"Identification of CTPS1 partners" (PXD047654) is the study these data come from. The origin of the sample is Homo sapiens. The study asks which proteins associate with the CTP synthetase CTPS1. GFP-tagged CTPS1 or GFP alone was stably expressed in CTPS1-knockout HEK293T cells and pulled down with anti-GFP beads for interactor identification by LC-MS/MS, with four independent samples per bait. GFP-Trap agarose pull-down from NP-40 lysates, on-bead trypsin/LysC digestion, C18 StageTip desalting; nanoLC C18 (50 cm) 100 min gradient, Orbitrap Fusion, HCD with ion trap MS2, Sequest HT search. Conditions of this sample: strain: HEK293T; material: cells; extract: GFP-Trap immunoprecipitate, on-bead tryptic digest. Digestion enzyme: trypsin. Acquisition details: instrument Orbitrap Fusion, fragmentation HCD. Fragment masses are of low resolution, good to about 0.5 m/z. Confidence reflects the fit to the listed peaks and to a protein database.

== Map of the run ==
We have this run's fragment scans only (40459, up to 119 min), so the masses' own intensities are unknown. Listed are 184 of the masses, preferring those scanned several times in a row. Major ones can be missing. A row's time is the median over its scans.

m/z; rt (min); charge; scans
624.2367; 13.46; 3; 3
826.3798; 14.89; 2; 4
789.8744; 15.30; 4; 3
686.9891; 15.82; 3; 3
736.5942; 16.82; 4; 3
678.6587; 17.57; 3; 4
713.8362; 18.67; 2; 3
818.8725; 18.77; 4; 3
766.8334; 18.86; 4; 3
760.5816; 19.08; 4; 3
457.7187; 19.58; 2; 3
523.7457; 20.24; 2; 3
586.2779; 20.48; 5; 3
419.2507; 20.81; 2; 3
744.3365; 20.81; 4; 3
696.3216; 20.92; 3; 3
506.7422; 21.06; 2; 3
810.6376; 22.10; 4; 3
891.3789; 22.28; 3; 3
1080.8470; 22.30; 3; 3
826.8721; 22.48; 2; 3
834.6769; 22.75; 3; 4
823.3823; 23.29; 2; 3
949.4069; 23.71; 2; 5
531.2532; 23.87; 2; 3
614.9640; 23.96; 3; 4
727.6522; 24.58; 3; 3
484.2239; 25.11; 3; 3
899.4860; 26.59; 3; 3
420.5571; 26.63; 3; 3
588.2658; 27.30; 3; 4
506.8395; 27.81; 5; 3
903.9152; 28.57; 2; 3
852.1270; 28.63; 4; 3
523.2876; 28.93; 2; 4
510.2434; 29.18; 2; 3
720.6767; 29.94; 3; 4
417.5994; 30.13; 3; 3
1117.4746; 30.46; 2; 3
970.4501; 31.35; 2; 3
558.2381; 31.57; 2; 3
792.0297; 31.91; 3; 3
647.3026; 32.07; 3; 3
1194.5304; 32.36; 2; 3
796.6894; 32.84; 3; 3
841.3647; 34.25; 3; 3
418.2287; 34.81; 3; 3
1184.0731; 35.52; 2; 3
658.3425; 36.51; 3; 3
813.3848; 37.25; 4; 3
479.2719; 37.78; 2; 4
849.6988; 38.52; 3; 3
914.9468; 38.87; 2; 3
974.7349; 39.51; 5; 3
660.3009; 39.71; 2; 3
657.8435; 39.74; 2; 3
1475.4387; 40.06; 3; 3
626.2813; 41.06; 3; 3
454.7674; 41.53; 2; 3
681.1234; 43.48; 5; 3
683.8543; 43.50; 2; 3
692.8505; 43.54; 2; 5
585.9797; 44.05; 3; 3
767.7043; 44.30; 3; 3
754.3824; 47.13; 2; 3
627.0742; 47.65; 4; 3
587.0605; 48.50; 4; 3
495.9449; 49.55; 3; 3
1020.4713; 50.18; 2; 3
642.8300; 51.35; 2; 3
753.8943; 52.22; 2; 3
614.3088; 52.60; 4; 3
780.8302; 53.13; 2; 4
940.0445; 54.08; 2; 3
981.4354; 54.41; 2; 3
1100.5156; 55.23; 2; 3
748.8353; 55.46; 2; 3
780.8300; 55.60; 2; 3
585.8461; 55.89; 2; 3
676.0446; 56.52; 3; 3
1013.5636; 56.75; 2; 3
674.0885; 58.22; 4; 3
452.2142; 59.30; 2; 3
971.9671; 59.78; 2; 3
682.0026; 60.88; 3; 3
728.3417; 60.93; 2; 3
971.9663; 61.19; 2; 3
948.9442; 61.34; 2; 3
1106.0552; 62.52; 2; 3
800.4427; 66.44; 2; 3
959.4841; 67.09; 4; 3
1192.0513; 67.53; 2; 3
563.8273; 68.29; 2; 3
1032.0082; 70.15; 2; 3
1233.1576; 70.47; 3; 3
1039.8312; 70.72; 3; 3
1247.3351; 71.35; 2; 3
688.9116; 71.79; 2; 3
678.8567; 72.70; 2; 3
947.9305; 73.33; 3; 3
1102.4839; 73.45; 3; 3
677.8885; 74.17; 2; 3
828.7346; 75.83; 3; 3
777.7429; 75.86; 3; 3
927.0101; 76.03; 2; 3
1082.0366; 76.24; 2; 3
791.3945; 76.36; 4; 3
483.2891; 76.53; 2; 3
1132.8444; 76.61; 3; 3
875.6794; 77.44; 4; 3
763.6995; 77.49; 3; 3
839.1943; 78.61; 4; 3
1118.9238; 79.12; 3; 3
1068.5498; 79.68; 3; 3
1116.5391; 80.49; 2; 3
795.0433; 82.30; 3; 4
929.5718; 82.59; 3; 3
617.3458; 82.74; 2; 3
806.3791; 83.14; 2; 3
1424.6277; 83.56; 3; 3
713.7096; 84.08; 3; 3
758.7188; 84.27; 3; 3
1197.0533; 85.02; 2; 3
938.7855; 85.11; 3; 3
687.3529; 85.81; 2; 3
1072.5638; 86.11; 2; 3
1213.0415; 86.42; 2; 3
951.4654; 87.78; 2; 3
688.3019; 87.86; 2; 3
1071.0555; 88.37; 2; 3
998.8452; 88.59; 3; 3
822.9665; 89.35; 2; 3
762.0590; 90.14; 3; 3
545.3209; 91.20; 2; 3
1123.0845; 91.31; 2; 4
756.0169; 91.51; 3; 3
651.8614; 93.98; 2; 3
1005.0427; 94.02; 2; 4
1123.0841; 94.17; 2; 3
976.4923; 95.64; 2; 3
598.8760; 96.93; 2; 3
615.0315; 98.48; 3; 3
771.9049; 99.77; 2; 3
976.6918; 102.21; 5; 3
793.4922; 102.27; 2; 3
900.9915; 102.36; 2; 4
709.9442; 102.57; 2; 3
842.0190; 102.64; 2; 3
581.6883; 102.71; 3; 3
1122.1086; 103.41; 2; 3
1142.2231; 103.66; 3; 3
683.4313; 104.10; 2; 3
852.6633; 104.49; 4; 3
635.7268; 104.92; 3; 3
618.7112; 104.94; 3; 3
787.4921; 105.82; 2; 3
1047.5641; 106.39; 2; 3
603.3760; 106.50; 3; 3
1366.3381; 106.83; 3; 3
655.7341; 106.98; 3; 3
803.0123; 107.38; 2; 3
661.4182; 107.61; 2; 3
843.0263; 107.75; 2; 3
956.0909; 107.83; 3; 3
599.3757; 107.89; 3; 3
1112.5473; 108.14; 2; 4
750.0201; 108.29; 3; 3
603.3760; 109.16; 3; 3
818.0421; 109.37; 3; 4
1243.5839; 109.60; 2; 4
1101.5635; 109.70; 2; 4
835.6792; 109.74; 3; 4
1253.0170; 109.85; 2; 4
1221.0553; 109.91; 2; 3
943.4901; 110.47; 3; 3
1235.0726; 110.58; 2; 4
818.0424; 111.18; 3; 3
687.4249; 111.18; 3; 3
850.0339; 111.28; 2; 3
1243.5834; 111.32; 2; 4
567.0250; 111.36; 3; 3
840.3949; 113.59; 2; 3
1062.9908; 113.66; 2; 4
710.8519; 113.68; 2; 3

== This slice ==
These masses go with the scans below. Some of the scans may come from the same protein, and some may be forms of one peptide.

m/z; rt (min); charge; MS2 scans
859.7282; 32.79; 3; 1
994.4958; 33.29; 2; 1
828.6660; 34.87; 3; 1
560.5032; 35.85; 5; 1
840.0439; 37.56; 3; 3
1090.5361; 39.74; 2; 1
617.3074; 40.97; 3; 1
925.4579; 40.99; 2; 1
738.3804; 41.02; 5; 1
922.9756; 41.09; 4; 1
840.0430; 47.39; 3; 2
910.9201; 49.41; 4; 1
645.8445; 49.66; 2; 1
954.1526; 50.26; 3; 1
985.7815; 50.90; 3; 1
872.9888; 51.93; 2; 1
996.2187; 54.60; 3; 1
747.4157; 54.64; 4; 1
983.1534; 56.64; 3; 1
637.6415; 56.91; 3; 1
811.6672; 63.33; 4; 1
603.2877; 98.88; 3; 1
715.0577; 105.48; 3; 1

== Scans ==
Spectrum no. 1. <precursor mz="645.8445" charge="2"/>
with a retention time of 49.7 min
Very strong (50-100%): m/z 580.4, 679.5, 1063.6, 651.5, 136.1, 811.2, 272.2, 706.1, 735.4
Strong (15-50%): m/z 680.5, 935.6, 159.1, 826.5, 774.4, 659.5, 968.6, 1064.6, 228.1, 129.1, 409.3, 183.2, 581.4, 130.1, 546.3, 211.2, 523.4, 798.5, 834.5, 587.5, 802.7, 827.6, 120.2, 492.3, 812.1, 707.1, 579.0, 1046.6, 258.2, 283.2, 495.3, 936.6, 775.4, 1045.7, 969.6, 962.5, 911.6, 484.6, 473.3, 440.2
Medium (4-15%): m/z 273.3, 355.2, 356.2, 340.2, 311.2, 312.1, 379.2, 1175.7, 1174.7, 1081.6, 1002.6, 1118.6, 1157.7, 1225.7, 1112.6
Candidate: VQQTVQDLFGR - 95%
What each peak is:
- y9, 1063.6
- y6, 735.4
- y8, 935.6
- y9 isotope, 1064.6
- b2, 228.1
- b2-NH3, 211.2
- y7, 834.5
- Imm-F, 120.2
- y4, 492.3
- y9-NH3, 1046.6
- y8 isotope, 936.6
- y9-H2O, 1045.7
- b4-NH3, 440.2
- y3, 379.2
- y10-NH3, 1174.7

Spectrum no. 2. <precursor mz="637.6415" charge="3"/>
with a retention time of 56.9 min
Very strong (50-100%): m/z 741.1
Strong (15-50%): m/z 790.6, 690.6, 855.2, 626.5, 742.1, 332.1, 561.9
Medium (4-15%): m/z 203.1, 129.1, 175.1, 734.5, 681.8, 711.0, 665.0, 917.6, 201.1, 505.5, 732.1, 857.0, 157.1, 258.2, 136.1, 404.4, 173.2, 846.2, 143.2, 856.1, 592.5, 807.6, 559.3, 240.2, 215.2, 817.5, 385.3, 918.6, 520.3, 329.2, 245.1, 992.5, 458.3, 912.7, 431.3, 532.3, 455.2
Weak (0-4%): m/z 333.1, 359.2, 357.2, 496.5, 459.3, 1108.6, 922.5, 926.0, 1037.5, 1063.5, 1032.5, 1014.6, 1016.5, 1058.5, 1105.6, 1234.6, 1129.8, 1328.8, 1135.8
Candidate: SDEVTQEISDETRVFR - 99%
What each peak is:
- y12++, 741.1
- y13++, 790.6
- y11++, 690.6
- y14++, 855.2
- y10++, 626.5
- b3, 332.1
- y9++, 561.9
- b2, 203.1
- y1, 175.1
- y11-H2O++ or y11-NH3++, 681.8
- y8++, 505.5
- y12-H2O++, 732.1
- y1-H2O, 157.1
- y6, 807.6
- y4-H2O, 559.3
- y8-NH3, 992.5
- y15++, 912.7
- b4, 431.3
- b5, 532.3
- y7, 922.5

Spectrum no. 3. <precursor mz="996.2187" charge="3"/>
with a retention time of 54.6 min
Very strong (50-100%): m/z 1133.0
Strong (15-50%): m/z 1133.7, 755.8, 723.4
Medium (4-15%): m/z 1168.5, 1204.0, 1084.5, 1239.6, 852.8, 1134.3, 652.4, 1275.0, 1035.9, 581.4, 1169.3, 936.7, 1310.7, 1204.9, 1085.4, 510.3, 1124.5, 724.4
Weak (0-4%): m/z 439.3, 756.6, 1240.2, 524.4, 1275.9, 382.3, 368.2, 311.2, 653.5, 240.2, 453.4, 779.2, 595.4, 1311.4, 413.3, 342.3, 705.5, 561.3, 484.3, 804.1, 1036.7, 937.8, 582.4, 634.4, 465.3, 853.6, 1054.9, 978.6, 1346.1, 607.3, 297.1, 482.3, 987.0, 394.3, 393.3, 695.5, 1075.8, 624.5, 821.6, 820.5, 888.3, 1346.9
Candidate: GAPAAAAAAAPPPTPAPPPPPAPVAAAAPARAPR - 90%
What each peak is:
- y24++, 1133.0
- y24+++ or y16++, 755.8
- b10, 723.4
- y25++, 1168.5
- y26++, 1204.0
- y23++, 1084.5
- y27++, 1239.6
- y18++, 852.8
- b9, 652.4
- y28++, 1275.0
- y22++, 1035.9
- b8, 581.4
- y20++, 936.7
- b7, 510.3
- b10 isotope, 724.4
- b6, 439.3
- b5, 368.2
- b9 isotope, 653.5
- b10-H2O, 705.5
- y17++, 804.1
- b8 isotope, 582.4

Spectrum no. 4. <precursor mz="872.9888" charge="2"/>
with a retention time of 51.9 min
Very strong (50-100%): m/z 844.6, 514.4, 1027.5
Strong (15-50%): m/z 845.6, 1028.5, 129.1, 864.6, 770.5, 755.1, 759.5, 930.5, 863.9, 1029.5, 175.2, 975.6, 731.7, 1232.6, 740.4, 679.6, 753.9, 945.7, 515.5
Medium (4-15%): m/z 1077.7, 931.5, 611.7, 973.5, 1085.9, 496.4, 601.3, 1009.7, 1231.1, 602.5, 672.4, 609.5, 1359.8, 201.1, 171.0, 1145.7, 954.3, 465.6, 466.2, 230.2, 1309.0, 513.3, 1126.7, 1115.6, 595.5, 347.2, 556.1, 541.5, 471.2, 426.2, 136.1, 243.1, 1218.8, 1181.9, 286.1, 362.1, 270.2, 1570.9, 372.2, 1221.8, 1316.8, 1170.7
Candidate: VAVVSSRFEGLSPLQR - 90%
What each peak is:
- y7, 770.5
- precursor-H2O++, 863.9
- y1, 175.2
- b9, 975.6
- b12, 1232.6
- y4-NH3, 496.4
- y12-NH3, 1359.8
- b2, 171.0
- b11, 1145.7
- y4, 513.3
- y2-NH3, 286.1
- b3, 270.2
- b15, 1570.9

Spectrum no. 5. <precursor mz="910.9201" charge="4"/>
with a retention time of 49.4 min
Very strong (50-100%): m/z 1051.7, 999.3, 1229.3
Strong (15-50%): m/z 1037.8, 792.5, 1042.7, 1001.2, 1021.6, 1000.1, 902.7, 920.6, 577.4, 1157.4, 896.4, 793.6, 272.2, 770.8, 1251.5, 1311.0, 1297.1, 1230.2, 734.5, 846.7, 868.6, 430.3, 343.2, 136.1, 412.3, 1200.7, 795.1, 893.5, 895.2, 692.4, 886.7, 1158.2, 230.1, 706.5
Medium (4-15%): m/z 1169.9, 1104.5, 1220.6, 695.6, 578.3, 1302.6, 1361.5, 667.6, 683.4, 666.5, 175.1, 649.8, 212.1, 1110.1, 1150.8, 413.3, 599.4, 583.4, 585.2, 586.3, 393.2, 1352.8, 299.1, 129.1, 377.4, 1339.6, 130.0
Candidate: GPANGFRGGYDGYRPSFSNTPNSGYTQSQFSAPR - 90%
What each peak is:
- b20++, 1051.7
- b24++, 1229.3
- y7, 792.5
- b20-H2O++, 1042.7
- b19++, 1001.2
- y9, 1021.6
- y8, 920.6
- y5, 577.4
- y7 isotope, 793.6
- y2, 272.2
- b25++, 1311.0
- y4, 430.3
- y3, 343.2
- Imm-Y, 136.1
- y4-H2O, 412.3
- b23++, 1200.7
- y5 isotope, 578.3
- b26++, 1361.5
- b7-NH3, 683.4
- y1, 175.1

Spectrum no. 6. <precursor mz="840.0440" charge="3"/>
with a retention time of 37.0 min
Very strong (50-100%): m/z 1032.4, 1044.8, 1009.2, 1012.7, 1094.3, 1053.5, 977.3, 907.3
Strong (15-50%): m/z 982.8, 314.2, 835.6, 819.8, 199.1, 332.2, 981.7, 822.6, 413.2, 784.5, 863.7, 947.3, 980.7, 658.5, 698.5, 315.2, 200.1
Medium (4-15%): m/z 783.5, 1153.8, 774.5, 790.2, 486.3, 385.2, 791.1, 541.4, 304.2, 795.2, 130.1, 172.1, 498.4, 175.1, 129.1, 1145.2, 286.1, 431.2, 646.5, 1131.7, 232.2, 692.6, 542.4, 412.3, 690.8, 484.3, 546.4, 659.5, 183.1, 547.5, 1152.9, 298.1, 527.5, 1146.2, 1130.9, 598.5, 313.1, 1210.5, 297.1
Candidate: EEFEKASM(ox)DVENPDYSEEILK - 90%
What each peak is:
- b17++, 1009.2
- b14++, 819.8
- b5++, 332.2
- y1-NH3 or b2++, 130.1
- y1-H2O, 129.1
- y4-H2O, 484.3
- y19++, 1130.9

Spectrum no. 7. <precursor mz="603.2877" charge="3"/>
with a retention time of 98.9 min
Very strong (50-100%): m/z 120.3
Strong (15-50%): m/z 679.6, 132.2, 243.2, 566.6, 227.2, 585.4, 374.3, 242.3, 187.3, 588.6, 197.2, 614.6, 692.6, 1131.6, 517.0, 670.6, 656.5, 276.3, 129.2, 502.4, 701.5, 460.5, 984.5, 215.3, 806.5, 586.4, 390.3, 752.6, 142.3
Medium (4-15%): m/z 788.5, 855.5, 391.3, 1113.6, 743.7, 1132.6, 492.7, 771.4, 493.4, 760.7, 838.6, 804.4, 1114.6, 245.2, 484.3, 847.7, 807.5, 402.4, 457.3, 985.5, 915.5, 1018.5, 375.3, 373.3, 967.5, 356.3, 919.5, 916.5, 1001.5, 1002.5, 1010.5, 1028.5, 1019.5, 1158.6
Candidate: unidentified

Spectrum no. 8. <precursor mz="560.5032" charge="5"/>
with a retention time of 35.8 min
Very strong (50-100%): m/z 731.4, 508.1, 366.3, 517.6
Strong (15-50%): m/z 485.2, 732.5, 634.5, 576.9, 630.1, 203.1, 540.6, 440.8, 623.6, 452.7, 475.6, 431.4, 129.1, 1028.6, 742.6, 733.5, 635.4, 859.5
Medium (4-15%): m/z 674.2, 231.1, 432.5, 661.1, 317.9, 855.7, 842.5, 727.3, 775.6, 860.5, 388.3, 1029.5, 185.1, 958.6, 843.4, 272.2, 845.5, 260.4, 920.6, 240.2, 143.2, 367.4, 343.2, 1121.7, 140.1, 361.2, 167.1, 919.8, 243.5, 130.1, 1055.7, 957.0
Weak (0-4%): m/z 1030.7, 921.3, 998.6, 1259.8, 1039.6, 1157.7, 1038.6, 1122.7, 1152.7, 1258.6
Candidate: TEEQGIPRPLHPPPPPPVQPPQHPR - 99%
What each peak is:
- y6, 731.4
- y6++, 366.3
- b14+++, 517.6
- b13+++, 485.2
- y6 isotope, 732.5
- y5, 634.5
- y10++, 576.9
- b11++ or y17+++, 630.1
- a2, 203.1
- b12+++, 452.7
- y5 isotope, 635.4
- y7, 859.5
- y12++, 674.2
- b2, 231.1
- y5++, 317.9
- y7-NH3, 842.5
- b13++ or a7, 727.3
- b14++, 775.6
- y7 isotope, 860.5
- y8, 958.6
- y7-NH3 isotope, 843.4
- y2, 272.2
- b10, 1121.7
- y9, 1055.7
- b17++, 921.3
- y9-NH3, 1038.6
- b10 isotope, 1122.7
- y10, 1152.7
- b11, 1258.6

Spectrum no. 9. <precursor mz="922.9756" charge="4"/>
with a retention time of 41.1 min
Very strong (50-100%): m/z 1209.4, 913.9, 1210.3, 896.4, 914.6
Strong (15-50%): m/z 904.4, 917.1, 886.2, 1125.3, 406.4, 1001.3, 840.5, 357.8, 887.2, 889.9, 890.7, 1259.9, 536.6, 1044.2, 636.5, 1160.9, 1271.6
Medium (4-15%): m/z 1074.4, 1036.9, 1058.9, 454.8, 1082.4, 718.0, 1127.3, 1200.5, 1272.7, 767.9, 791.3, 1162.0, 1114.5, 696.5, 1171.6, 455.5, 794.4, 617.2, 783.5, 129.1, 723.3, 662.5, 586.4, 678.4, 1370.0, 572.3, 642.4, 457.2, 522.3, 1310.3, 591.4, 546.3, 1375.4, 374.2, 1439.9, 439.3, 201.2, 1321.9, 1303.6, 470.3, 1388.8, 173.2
Candidate: M(ox)SREPPPPYVTPATFETPEVHAGTGVVGNKPRPR selected as M+1 - 90%
What each peak is:
- y23++, 1209.4
- y17++, 886.2
- y21++, 1125.3
- b7++, 406.4
- y19++, 1001.3
- y24+++, 840.5
- b6++, 357.8
- y24++, 1259.9
- b9++, 536.6
- b11++ or y5-NH3, 636.5
- y22++, 1160.9
- b11, 1271.6
- y20++, 1074.4
- b8++, 454.8
- b11 isotope, 1272.7
- b7-NH3 or b21+++, 794.4
- b5, 617.2
- b3-NH3, 374.2

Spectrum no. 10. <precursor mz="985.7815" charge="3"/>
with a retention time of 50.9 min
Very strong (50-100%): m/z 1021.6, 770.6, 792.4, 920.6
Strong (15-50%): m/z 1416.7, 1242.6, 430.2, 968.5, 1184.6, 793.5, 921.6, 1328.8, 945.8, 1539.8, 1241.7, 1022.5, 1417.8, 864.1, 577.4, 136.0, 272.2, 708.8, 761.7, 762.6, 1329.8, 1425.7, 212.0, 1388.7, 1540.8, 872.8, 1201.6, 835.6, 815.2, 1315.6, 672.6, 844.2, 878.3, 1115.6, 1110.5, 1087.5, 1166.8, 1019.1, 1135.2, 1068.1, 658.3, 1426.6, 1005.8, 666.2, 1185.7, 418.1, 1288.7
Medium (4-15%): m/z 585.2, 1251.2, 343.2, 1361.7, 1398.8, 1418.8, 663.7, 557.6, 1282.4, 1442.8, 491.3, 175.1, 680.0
Relative to scan 5, the neutral mass is about 685.33 Da lighter. Shared peaks include that scan's y1, y2, y3, y4, y5, y7, y8 and y9. Moved by the same mass, divided by the ion's charge: scan 5's b19++ to 658.3 (b12++ here), b20++ to 708.8 (b13++ here).
Candidate: GGYDGYR(me)PSFSNTPNSGYTQSQFSAPR - 80%; or anything else - 20%
What each peak is:
- y9, 1021.6
- y14++, 770.6
- y7, 792.4
- y8, 920.6
- b13, 1416.7
- y4, 430.2
- y10, 1184.6
- y7 isotope, 793.5
- y12, 1328.8
- y14, 1539.8
- y11, 1241.7
- y9 isotope, 1022.5
- b13 isotope, 1417.8
- y5, 577.4
- Imm-Y, 136.0
- y2, 272.2
- b13++, 708.8
- y14-H2O++, 761.7
- y12 isotope, 1329.8
- y13-NH3, 1425.7
- y14 isotope, 1540.8
- b11, 1201.6
- b12, 1315.6
- y16++, 878.3
- y20++, 1087.5
- b12++, 658.3
- y13-NH3 isotope, 1426.6
- y10 isotope, 1185.7
- y3, 343.2
- y23++, 1282.4
- y13, 1442.8
- y1, 175.1

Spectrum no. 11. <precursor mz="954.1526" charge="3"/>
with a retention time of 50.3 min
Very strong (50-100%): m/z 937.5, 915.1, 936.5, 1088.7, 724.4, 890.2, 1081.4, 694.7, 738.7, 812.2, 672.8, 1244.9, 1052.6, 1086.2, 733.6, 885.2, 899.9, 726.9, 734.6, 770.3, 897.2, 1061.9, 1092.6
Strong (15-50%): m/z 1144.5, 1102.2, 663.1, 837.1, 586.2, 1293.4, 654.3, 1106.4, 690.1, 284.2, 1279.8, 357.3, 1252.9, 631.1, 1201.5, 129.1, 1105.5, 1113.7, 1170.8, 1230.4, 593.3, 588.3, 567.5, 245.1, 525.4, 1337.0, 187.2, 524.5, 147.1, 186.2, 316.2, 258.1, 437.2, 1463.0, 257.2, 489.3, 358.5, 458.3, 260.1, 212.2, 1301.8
Candidate: STLADYSAQKDLEPESDRSAQPLPLK selected as M+1 - 60%; or anything else - 40%
What each peak is:
- b9, 937.5
- y19++, 1061.9
- b3-H2O or y5++, 284.2
- y23++, 1279.8
- y3, 357.3
- y1-H2O, 129.1
- y20++, 1105.5
- y5, 567.5
- b4++, 187.2
- b10-H2O++, 524.5
- y1, 147.1
- y2, 260.1

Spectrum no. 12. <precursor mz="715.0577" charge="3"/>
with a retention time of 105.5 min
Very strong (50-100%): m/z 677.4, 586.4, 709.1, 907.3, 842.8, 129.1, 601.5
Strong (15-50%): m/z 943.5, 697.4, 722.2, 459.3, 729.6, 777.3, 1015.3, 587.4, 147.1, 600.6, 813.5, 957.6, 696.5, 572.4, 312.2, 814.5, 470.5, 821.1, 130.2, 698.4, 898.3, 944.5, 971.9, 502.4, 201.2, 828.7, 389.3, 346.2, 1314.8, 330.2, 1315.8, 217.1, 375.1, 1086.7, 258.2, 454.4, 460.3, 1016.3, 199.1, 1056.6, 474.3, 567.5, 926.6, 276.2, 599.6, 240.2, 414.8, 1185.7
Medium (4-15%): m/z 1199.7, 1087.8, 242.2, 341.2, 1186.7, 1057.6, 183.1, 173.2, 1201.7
Candidate: unassigned

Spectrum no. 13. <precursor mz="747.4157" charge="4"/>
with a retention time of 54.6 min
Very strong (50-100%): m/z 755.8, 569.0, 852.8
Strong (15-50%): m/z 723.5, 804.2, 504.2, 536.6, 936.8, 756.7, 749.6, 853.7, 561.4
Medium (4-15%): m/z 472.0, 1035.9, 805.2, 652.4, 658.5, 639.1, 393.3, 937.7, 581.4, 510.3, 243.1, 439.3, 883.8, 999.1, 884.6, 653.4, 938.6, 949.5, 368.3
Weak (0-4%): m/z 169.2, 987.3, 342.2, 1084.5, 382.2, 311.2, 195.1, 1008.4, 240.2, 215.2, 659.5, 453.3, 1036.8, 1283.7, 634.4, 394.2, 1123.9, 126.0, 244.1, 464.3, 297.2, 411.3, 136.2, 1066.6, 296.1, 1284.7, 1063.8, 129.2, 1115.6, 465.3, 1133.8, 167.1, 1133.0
The same neutral mass as scan 3, in a different charge state and at about the same time. The peaks in common include scan 3's b7, b8, b9, b10, y17++, y18++, y20++ and y22++.
Candidate: GAPAAAAAAAPPPTPAPPPPPAPVAAAAPARAPR - 99%
What each peak is:
- y24+++ or y16++, 755.8
- y18+++, 569.0
- y18++, 852.8
- b10, 723.5
- y17++, 804.2
- y17+++, 536.6
- y20++, 936.8
- y24-H2O+++, 749.6
- y22++, 1035.9
- b9, 652.4
- y14++ or y21+++, 658.5
- b8, 581.4
- b7, 510.3
- b6, 439.3
- b9 isotope, 653.4
- b5, 368.3
- y21++, 987.3
- b16, 1283.7
- b9-H2O, 634.4
- b4, 297.2
- b16 isotope, 1284.7
- b2, 129.2
- b14, 1115.6

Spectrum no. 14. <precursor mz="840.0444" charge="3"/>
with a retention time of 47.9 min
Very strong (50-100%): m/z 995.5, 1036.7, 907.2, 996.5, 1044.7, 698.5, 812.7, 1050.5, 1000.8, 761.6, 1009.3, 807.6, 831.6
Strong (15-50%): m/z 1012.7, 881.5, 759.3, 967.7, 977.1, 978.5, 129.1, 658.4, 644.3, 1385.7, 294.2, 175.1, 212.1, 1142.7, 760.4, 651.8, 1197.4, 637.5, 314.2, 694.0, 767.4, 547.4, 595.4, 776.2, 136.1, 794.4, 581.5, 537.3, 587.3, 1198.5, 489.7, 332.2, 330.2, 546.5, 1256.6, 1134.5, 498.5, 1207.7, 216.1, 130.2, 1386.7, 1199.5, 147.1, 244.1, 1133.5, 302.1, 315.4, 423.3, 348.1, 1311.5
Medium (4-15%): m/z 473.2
Candidate: EEFEKASM(ox)DVENPDYSEEILK - 90%
What each peak is:
- b13++, 761.6
- b17++, 1009.3
- y7, 881.5
- y1-H2O, 129.1
- y9++, 547.4
- y10-H2O++, 595.4
- y13++, 776.2
- Imm-Y, 136.1
- b5++, 332.2
- y10, 1207.7
- y1, 147.1
- b11, 1311.5

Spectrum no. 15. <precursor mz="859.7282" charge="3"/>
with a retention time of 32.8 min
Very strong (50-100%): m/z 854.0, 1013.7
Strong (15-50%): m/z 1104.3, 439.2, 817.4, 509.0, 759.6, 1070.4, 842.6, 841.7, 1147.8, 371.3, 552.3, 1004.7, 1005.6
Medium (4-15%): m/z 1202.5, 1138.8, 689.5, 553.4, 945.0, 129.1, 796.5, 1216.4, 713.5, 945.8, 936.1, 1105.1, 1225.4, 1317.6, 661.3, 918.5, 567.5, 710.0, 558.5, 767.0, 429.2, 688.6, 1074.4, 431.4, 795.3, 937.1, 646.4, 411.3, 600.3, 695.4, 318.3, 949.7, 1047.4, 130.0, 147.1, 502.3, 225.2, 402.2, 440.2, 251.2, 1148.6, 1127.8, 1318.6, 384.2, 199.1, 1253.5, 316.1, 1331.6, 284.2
Candidate: (ac)-SGDHLHNDSQIEADFRLNDSHK - 99%
What each peak is:
- precursor-H2O+++, 854.0
- y17++, 1013.7
- b19++, 1104.3
- b4, 439.2
- y8++, 509.0
- y19+++ or b20-H2O+++, 759.6
- y18++, 1070.4
- b20++, 1147.8
- y3, 371.3
- b5, 552.3
- y17-H2O++, 1004.7
- y10, 1202.5
- y19++ or b20-H2O++, 1138.8
- b6, 689.5
- y16++, 945.0
- y1-H2O, 129.1
- b21++, 1216.4
- y6, 713.5
- y16-H2O++, 936.1
- a6, 661.3
- b8, 918.5
- b10++, 567.5
- b12++, 688.6
- a4, 411.3
- y5, 600.3
- y6-H2O, 695.4
- y1, 147.1
- b7++, 402.2
- b4 isotope, 440.2
- y11, 1331.6

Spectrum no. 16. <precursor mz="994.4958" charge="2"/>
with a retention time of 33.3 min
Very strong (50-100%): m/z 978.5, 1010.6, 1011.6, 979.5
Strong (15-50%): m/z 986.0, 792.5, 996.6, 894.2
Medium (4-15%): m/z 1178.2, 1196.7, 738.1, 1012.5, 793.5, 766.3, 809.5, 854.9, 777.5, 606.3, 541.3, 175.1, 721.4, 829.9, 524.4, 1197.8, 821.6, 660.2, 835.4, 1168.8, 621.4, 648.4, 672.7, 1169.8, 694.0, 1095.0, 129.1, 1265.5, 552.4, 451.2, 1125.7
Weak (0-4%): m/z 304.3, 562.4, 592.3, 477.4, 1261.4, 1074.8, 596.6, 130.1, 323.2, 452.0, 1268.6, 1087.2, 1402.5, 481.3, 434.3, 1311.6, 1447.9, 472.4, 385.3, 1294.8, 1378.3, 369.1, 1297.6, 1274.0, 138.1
Candidate: (ac)-AAPPARADADPSPTSPPTAR - 90%
What each peak is:
- b10, 978.5
- y10, 1010.6
- y10 isotope, 1011.6
- b10 isotope, 979.5
- b8, 792.5
- y12, 1196.7
- b8 isotope, 793.5
- y8-NH3, 809.5
- b6, 606.3
- y5, 541.3
- y1, 175.1
- y5-NH3, 524.4
- y12 isotope, 1197.8
- a9, 835.4
- y11, 1125.7
- y13, 1311.6
- b15, 1447.9

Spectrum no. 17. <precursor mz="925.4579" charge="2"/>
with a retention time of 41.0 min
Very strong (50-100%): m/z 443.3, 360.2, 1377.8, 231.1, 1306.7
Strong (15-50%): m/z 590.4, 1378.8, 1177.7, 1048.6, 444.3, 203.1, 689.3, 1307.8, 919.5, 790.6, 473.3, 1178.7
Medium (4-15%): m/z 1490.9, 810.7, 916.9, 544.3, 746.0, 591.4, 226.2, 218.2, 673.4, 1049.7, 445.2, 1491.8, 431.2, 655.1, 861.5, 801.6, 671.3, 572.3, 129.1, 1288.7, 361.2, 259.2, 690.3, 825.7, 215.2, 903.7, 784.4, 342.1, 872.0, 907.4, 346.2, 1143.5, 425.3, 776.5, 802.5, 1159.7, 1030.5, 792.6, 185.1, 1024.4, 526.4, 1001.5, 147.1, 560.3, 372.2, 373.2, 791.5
Candidate: TEEIAEEEETVFPKAK - 99%
What each peak is:
- y4, 443.3
- b3, 360.2
- y12, 1377.8
- b2, 231.1
- y11, 1306.7
- y5, 590.4
- y12 isotope, 1378.8
- y10, 1177.7
- y9, 1048.6
- y4 isotope, 444.3
- a2, 203.1
- y12++ or y6, 689.3
- y11 isotope, 1307.8
- y8, 919.5
- y7, 790.6
- b4, 473.3
- y10 isotope, 1178.7
- y13, 1490.9
- y14++, 810.7
- b5, 544.3
- y13++, 746.0
- y5 isotope, 591.4
- y2, 218.2
- b6, 673.4
- y9 isotope, 1049.7
- y13 isotope, 1491.8
- y14-H2O++, 801.6
- y5-H2O, 572.3
- y1-H2O, 129.1
- y11-H2O, 1288.7
- b3 isotope, 361.2
- b7-H2O, 784.4
- b3-H2O, 342.1
- y3, 346.2
- b10-H2O, 1143.5
- y4-H2O, 425.3
- y10-H2O, 1159.7
- y9-H2O, 1030.5
- b5-H2O, 526.4
- y1, 147.1
- y7 isotope, 791.5

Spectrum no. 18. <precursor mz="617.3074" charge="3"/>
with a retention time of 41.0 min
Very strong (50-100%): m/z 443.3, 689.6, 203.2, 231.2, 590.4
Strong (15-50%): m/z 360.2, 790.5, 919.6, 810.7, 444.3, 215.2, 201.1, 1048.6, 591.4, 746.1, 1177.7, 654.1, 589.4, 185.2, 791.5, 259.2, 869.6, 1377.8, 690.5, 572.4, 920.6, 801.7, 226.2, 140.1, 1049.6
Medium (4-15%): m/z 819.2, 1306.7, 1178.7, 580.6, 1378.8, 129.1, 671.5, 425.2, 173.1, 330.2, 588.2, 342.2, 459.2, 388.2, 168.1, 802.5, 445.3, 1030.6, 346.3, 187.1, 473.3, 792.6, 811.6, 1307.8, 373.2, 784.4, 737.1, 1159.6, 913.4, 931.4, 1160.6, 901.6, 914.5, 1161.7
Same neutral mass as scan 17, at another charge and at about the same time. Shared peaks include that scan's y7, y8, y9, y10, y11, y12, y13++ and y14++.
Candidate: TEEIAEEEETVFPKAK - 99%
What each peak is:
- y4, 443.3
- y6 or y12++, 689.6
- a2, 203.2
- b2, 231.2
- y5, 590.4
- b3, 360.2
- y7, 790.5
- y8, 919.6
- y14++, 810.7
- y4 isotope, 444.3
- y2-NH3, 201.1
- y9, 1048.6
- y5 isotope, 591.4
- y13++, 746.1
- y10, 1177.7
- y11++, 654.1
- y10++, 589.4
- y7 isotope, 791.5
- y12, 1377.8
- y5-H2O or b10-H2O++, 572.4
- y8 isotope, 920.6
- y14-H2O++, 801.7
- y9 isotope, 1049.6
- y11, 1306.7
- y10 isotope, 1178.7
- y12 isotope, 1378.8
- y1-H2O, 129.1
- y6-H2O, 671.5
- b3-H2O, 342.2
- y3, 346.3
- b4, 473.3
- y11 isotope, 1307.8
- b7-H2O, 784.4
- y13-H2O++, 737.1
- y10-H2O, 1159.6
- b8-H2O, 913.4
- b8, 931.4
- y8-H2O, 901.6

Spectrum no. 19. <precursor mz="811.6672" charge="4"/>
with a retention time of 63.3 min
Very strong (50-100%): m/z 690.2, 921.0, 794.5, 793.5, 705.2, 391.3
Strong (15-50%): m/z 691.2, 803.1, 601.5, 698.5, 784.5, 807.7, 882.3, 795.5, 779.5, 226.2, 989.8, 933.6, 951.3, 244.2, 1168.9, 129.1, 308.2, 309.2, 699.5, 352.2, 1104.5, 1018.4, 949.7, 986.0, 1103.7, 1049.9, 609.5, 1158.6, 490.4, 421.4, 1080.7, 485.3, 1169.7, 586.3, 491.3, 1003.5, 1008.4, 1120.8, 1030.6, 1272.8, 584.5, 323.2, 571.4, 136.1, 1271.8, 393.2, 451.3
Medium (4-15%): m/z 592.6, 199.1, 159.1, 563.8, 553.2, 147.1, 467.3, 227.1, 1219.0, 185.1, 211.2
Candidate: AGPATSPPKTPPQLEALQELHPYM(ox)EGAQLR - 90%
What each peak is:
- y24+++, 921.0
- y13++, 794.5
- y20+++ or a9, 779.5
- b3, 226.2
- y16++, 951.3
- y4++, 244.2
- y20++, 1168.9
- b2, 129.1
- y10++, 609.5
- y9, 1080.7
- b6, 485.3
- Imm-Y, 136.1
- b6-H2O, 467.3
- y21++, 1219.0

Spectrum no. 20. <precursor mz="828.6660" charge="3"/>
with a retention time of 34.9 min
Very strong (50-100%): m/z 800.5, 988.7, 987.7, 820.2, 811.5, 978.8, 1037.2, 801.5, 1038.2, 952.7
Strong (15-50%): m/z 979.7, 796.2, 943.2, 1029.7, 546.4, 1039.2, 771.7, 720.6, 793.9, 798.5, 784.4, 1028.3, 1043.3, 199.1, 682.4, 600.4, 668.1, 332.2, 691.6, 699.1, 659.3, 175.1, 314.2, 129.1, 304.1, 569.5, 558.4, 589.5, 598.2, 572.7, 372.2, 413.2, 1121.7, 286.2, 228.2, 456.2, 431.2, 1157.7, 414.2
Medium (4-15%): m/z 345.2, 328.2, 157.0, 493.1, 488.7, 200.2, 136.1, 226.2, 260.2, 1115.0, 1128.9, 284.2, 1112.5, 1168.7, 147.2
Candidate: no confident match

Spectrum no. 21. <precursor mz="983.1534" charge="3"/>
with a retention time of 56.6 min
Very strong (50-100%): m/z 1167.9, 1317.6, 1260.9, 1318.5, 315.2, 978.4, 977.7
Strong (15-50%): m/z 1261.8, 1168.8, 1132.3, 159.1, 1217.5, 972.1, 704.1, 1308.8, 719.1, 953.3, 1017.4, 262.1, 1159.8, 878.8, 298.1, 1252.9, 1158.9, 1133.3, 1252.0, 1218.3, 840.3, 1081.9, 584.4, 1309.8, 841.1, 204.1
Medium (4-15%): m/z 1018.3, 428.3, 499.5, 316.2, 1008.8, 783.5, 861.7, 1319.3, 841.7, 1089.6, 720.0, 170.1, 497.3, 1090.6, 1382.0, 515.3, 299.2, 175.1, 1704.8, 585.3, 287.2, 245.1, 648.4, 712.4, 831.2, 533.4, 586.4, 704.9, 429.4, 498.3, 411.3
Candidate: WQLSVATEQPELEGPREGYGGFRGQR - 99%
What each peak is:
- y21++, 1167.9
- y24++, 1317.6
- y23++, 1260.9
- b2, 315.2
- y20++, 1132.3
- Imm-W, 159.1
- y22++, 1217.5
- y13++, 719.1
- y17++, 953.3
- y18++, 1017.4
- y24+++, 878.8
- b2-NH3, 298.1
- y15++, 840.3
- y19++, 1081.9
- b3, 428.3
- y14++, 783.5
- b4-H2O, 497.3
- b4, 515.3
- y1, 175.1
- a2, 287.2
- b3-NH3, 411.3

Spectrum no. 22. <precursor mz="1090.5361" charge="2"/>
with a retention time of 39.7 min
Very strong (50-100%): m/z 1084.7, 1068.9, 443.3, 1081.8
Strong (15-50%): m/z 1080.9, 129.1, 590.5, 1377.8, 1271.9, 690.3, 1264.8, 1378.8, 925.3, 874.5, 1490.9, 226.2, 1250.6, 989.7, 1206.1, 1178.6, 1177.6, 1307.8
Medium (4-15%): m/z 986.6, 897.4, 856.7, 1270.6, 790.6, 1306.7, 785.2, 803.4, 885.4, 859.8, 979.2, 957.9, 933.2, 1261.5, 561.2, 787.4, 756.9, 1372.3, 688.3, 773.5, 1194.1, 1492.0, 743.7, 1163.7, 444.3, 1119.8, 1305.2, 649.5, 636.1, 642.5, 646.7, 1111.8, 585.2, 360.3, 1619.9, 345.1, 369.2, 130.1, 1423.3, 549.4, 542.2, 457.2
Relative to scan 17, this peptide measures about 330.16 Da heavier. Shared peaks include that scan's y4, y5, y7, y10, y11, y12 and y13. Moved by the same mass: scan 17's b2 to 561.2 (b5 here), b3 to 690.3 (b6 here), b4 to 803.4 (b7 here), b5 to 874.5 (b8 here).
Candidate: SDKTEEIAEEEETVFPKAK - 99%
What each peak is:
- y4, 443.3
- precursor-H2O++, 1081.8
- y1-H2O, 129.1
- y5, 590.5
- y12, 1377.8
- b6, 690.3
- y12 isotope, 1378.8
- b8, 874.5
- y13, 1490.9
- y17++, 989.7
- y10, 1177.6
- y7, 790.6
- y11, 1306.7
- b7, 803.4
- b11, 1261.5
- b5, 561.2
- y7-NH3, 773.5
- y13 isotope, 1492.0
- y4 isotope, 444.3
- y14, 1619.9

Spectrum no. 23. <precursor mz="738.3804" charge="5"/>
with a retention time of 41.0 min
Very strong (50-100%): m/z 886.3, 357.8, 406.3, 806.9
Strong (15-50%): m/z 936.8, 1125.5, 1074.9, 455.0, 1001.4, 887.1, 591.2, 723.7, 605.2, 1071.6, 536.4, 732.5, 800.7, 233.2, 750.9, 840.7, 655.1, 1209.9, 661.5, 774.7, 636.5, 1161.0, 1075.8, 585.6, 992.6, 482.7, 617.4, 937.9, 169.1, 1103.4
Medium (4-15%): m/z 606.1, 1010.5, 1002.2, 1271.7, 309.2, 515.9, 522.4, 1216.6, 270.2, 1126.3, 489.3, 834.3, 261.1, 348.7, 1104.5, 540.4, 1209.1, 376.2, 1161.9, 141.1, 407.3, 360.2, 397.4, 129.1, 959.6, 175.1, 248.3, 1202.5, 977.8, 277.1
Candidate: M(ox)SREPPPPYVTPATFETPEVHAGTGVVGNKPRPR - 99%
What each peak is:
- y17++, 886.3
- b6++, 357.8
- b7++, 406.3
- y23+++, 806.9
- y18++, 936.8
- y21++, 1125.5
- y20++, 1074.9
- b8++, 455.0
- y19++, 1001.4
- y17+++ or y11++, 591.2
- y14++, 723.7
- b9, 1071.6
- b9++, 536.4
- y13++, 655.1
- b11++ or y5-NH3, 636.5
- y22++, 1161.0
- b5, 617.4
- b11, 1271.7
- b5++, 309.2
- y10++, 540.4
- y23++, 1209.1
- b17++, 959.6
- y1, 175.1

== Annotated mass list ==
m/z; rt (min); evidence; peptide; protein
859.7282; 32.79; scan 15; (ac)-SGDHLHNDSQIEADFRLNDSHK; TOP1
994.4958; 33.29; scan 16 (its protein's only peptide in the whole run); (ac)-AAPPARADADPSPTSPPTAR; UCKL1 (rests on one peptide)
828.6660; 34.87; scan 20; not assigned; -
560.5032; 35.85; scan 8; TEEQGIPRPLHPPPPPPVQPPQHPR; ACIN1
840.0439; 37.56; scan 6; EEFEKASM(ox)DVENPDYSEEILK; UTP6
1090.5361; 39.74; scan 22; SDKTEEIAEEEETVFPKAK; DDX21
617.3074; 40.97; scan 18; TEEIAEEEETVFPKAK; DDX21
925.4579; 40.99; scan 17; TEEIAEEEETVFPKAK; DDX21
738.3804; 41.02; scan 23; M(ox)SREPPPPYVTPATFETPEVHAGTGVVGNKPRPR; ESS2
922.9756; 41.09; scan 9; M(ox)SREPPPPYVTPATFETPEVHAGTGVVGNKPRPR selected as M+1; ESS2
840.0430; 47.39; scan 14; EEFEKASM(ox)DVENPDYSEEILK; UTP6
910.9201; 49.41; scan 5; GPANGFRGGYDGYRPSFSNTPNSGYTQSQFSAPR; CAPRIN1
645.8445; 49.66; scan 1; VQQTVQDLFGR; HSPA9
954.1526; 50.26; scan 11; STLADYSAQKDLEPESDRSAQPLPLK selected as M+1 (uncertain); ACIN1, if the peptide is right
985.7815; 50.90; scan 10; GGYDGYR(me)PSFSNTPNSGYTQSQFSAPR (uncertain); CAPRIN1, if the peptide is right
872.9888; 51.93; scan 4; VAVVSSRFEGLSPLQR; BOLA1
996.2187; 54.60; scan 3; GAPAAAAAAAPPPTPAPPPPPAPVAAAAPARAPR; SAMD1
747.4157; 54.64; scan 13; GAPAAAAAAAPPPTPAPPPPPAPVAAAAPARAPR; SAMD1
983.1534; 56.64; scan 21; WQLSVATEQPELEGPREGYGGFRGQR; DDX21
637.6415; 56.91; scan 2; SDEVTQEISDETRVFR; MAP4K5
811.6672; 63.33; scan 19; AGPATSPPKTPPQLEALQELHPYM(ox)EGAQLR; URB1
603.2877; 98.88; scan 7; not assigned; -
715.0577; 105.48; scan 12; not assigned; -

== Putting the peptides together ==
- Scans 17, 18, 21 and 22: 3 peptides of Nucleolar RNA helicase 2 (DDX21, Q9NR30). These scans cover residues 38-56 and 703-728 of its 783 residues.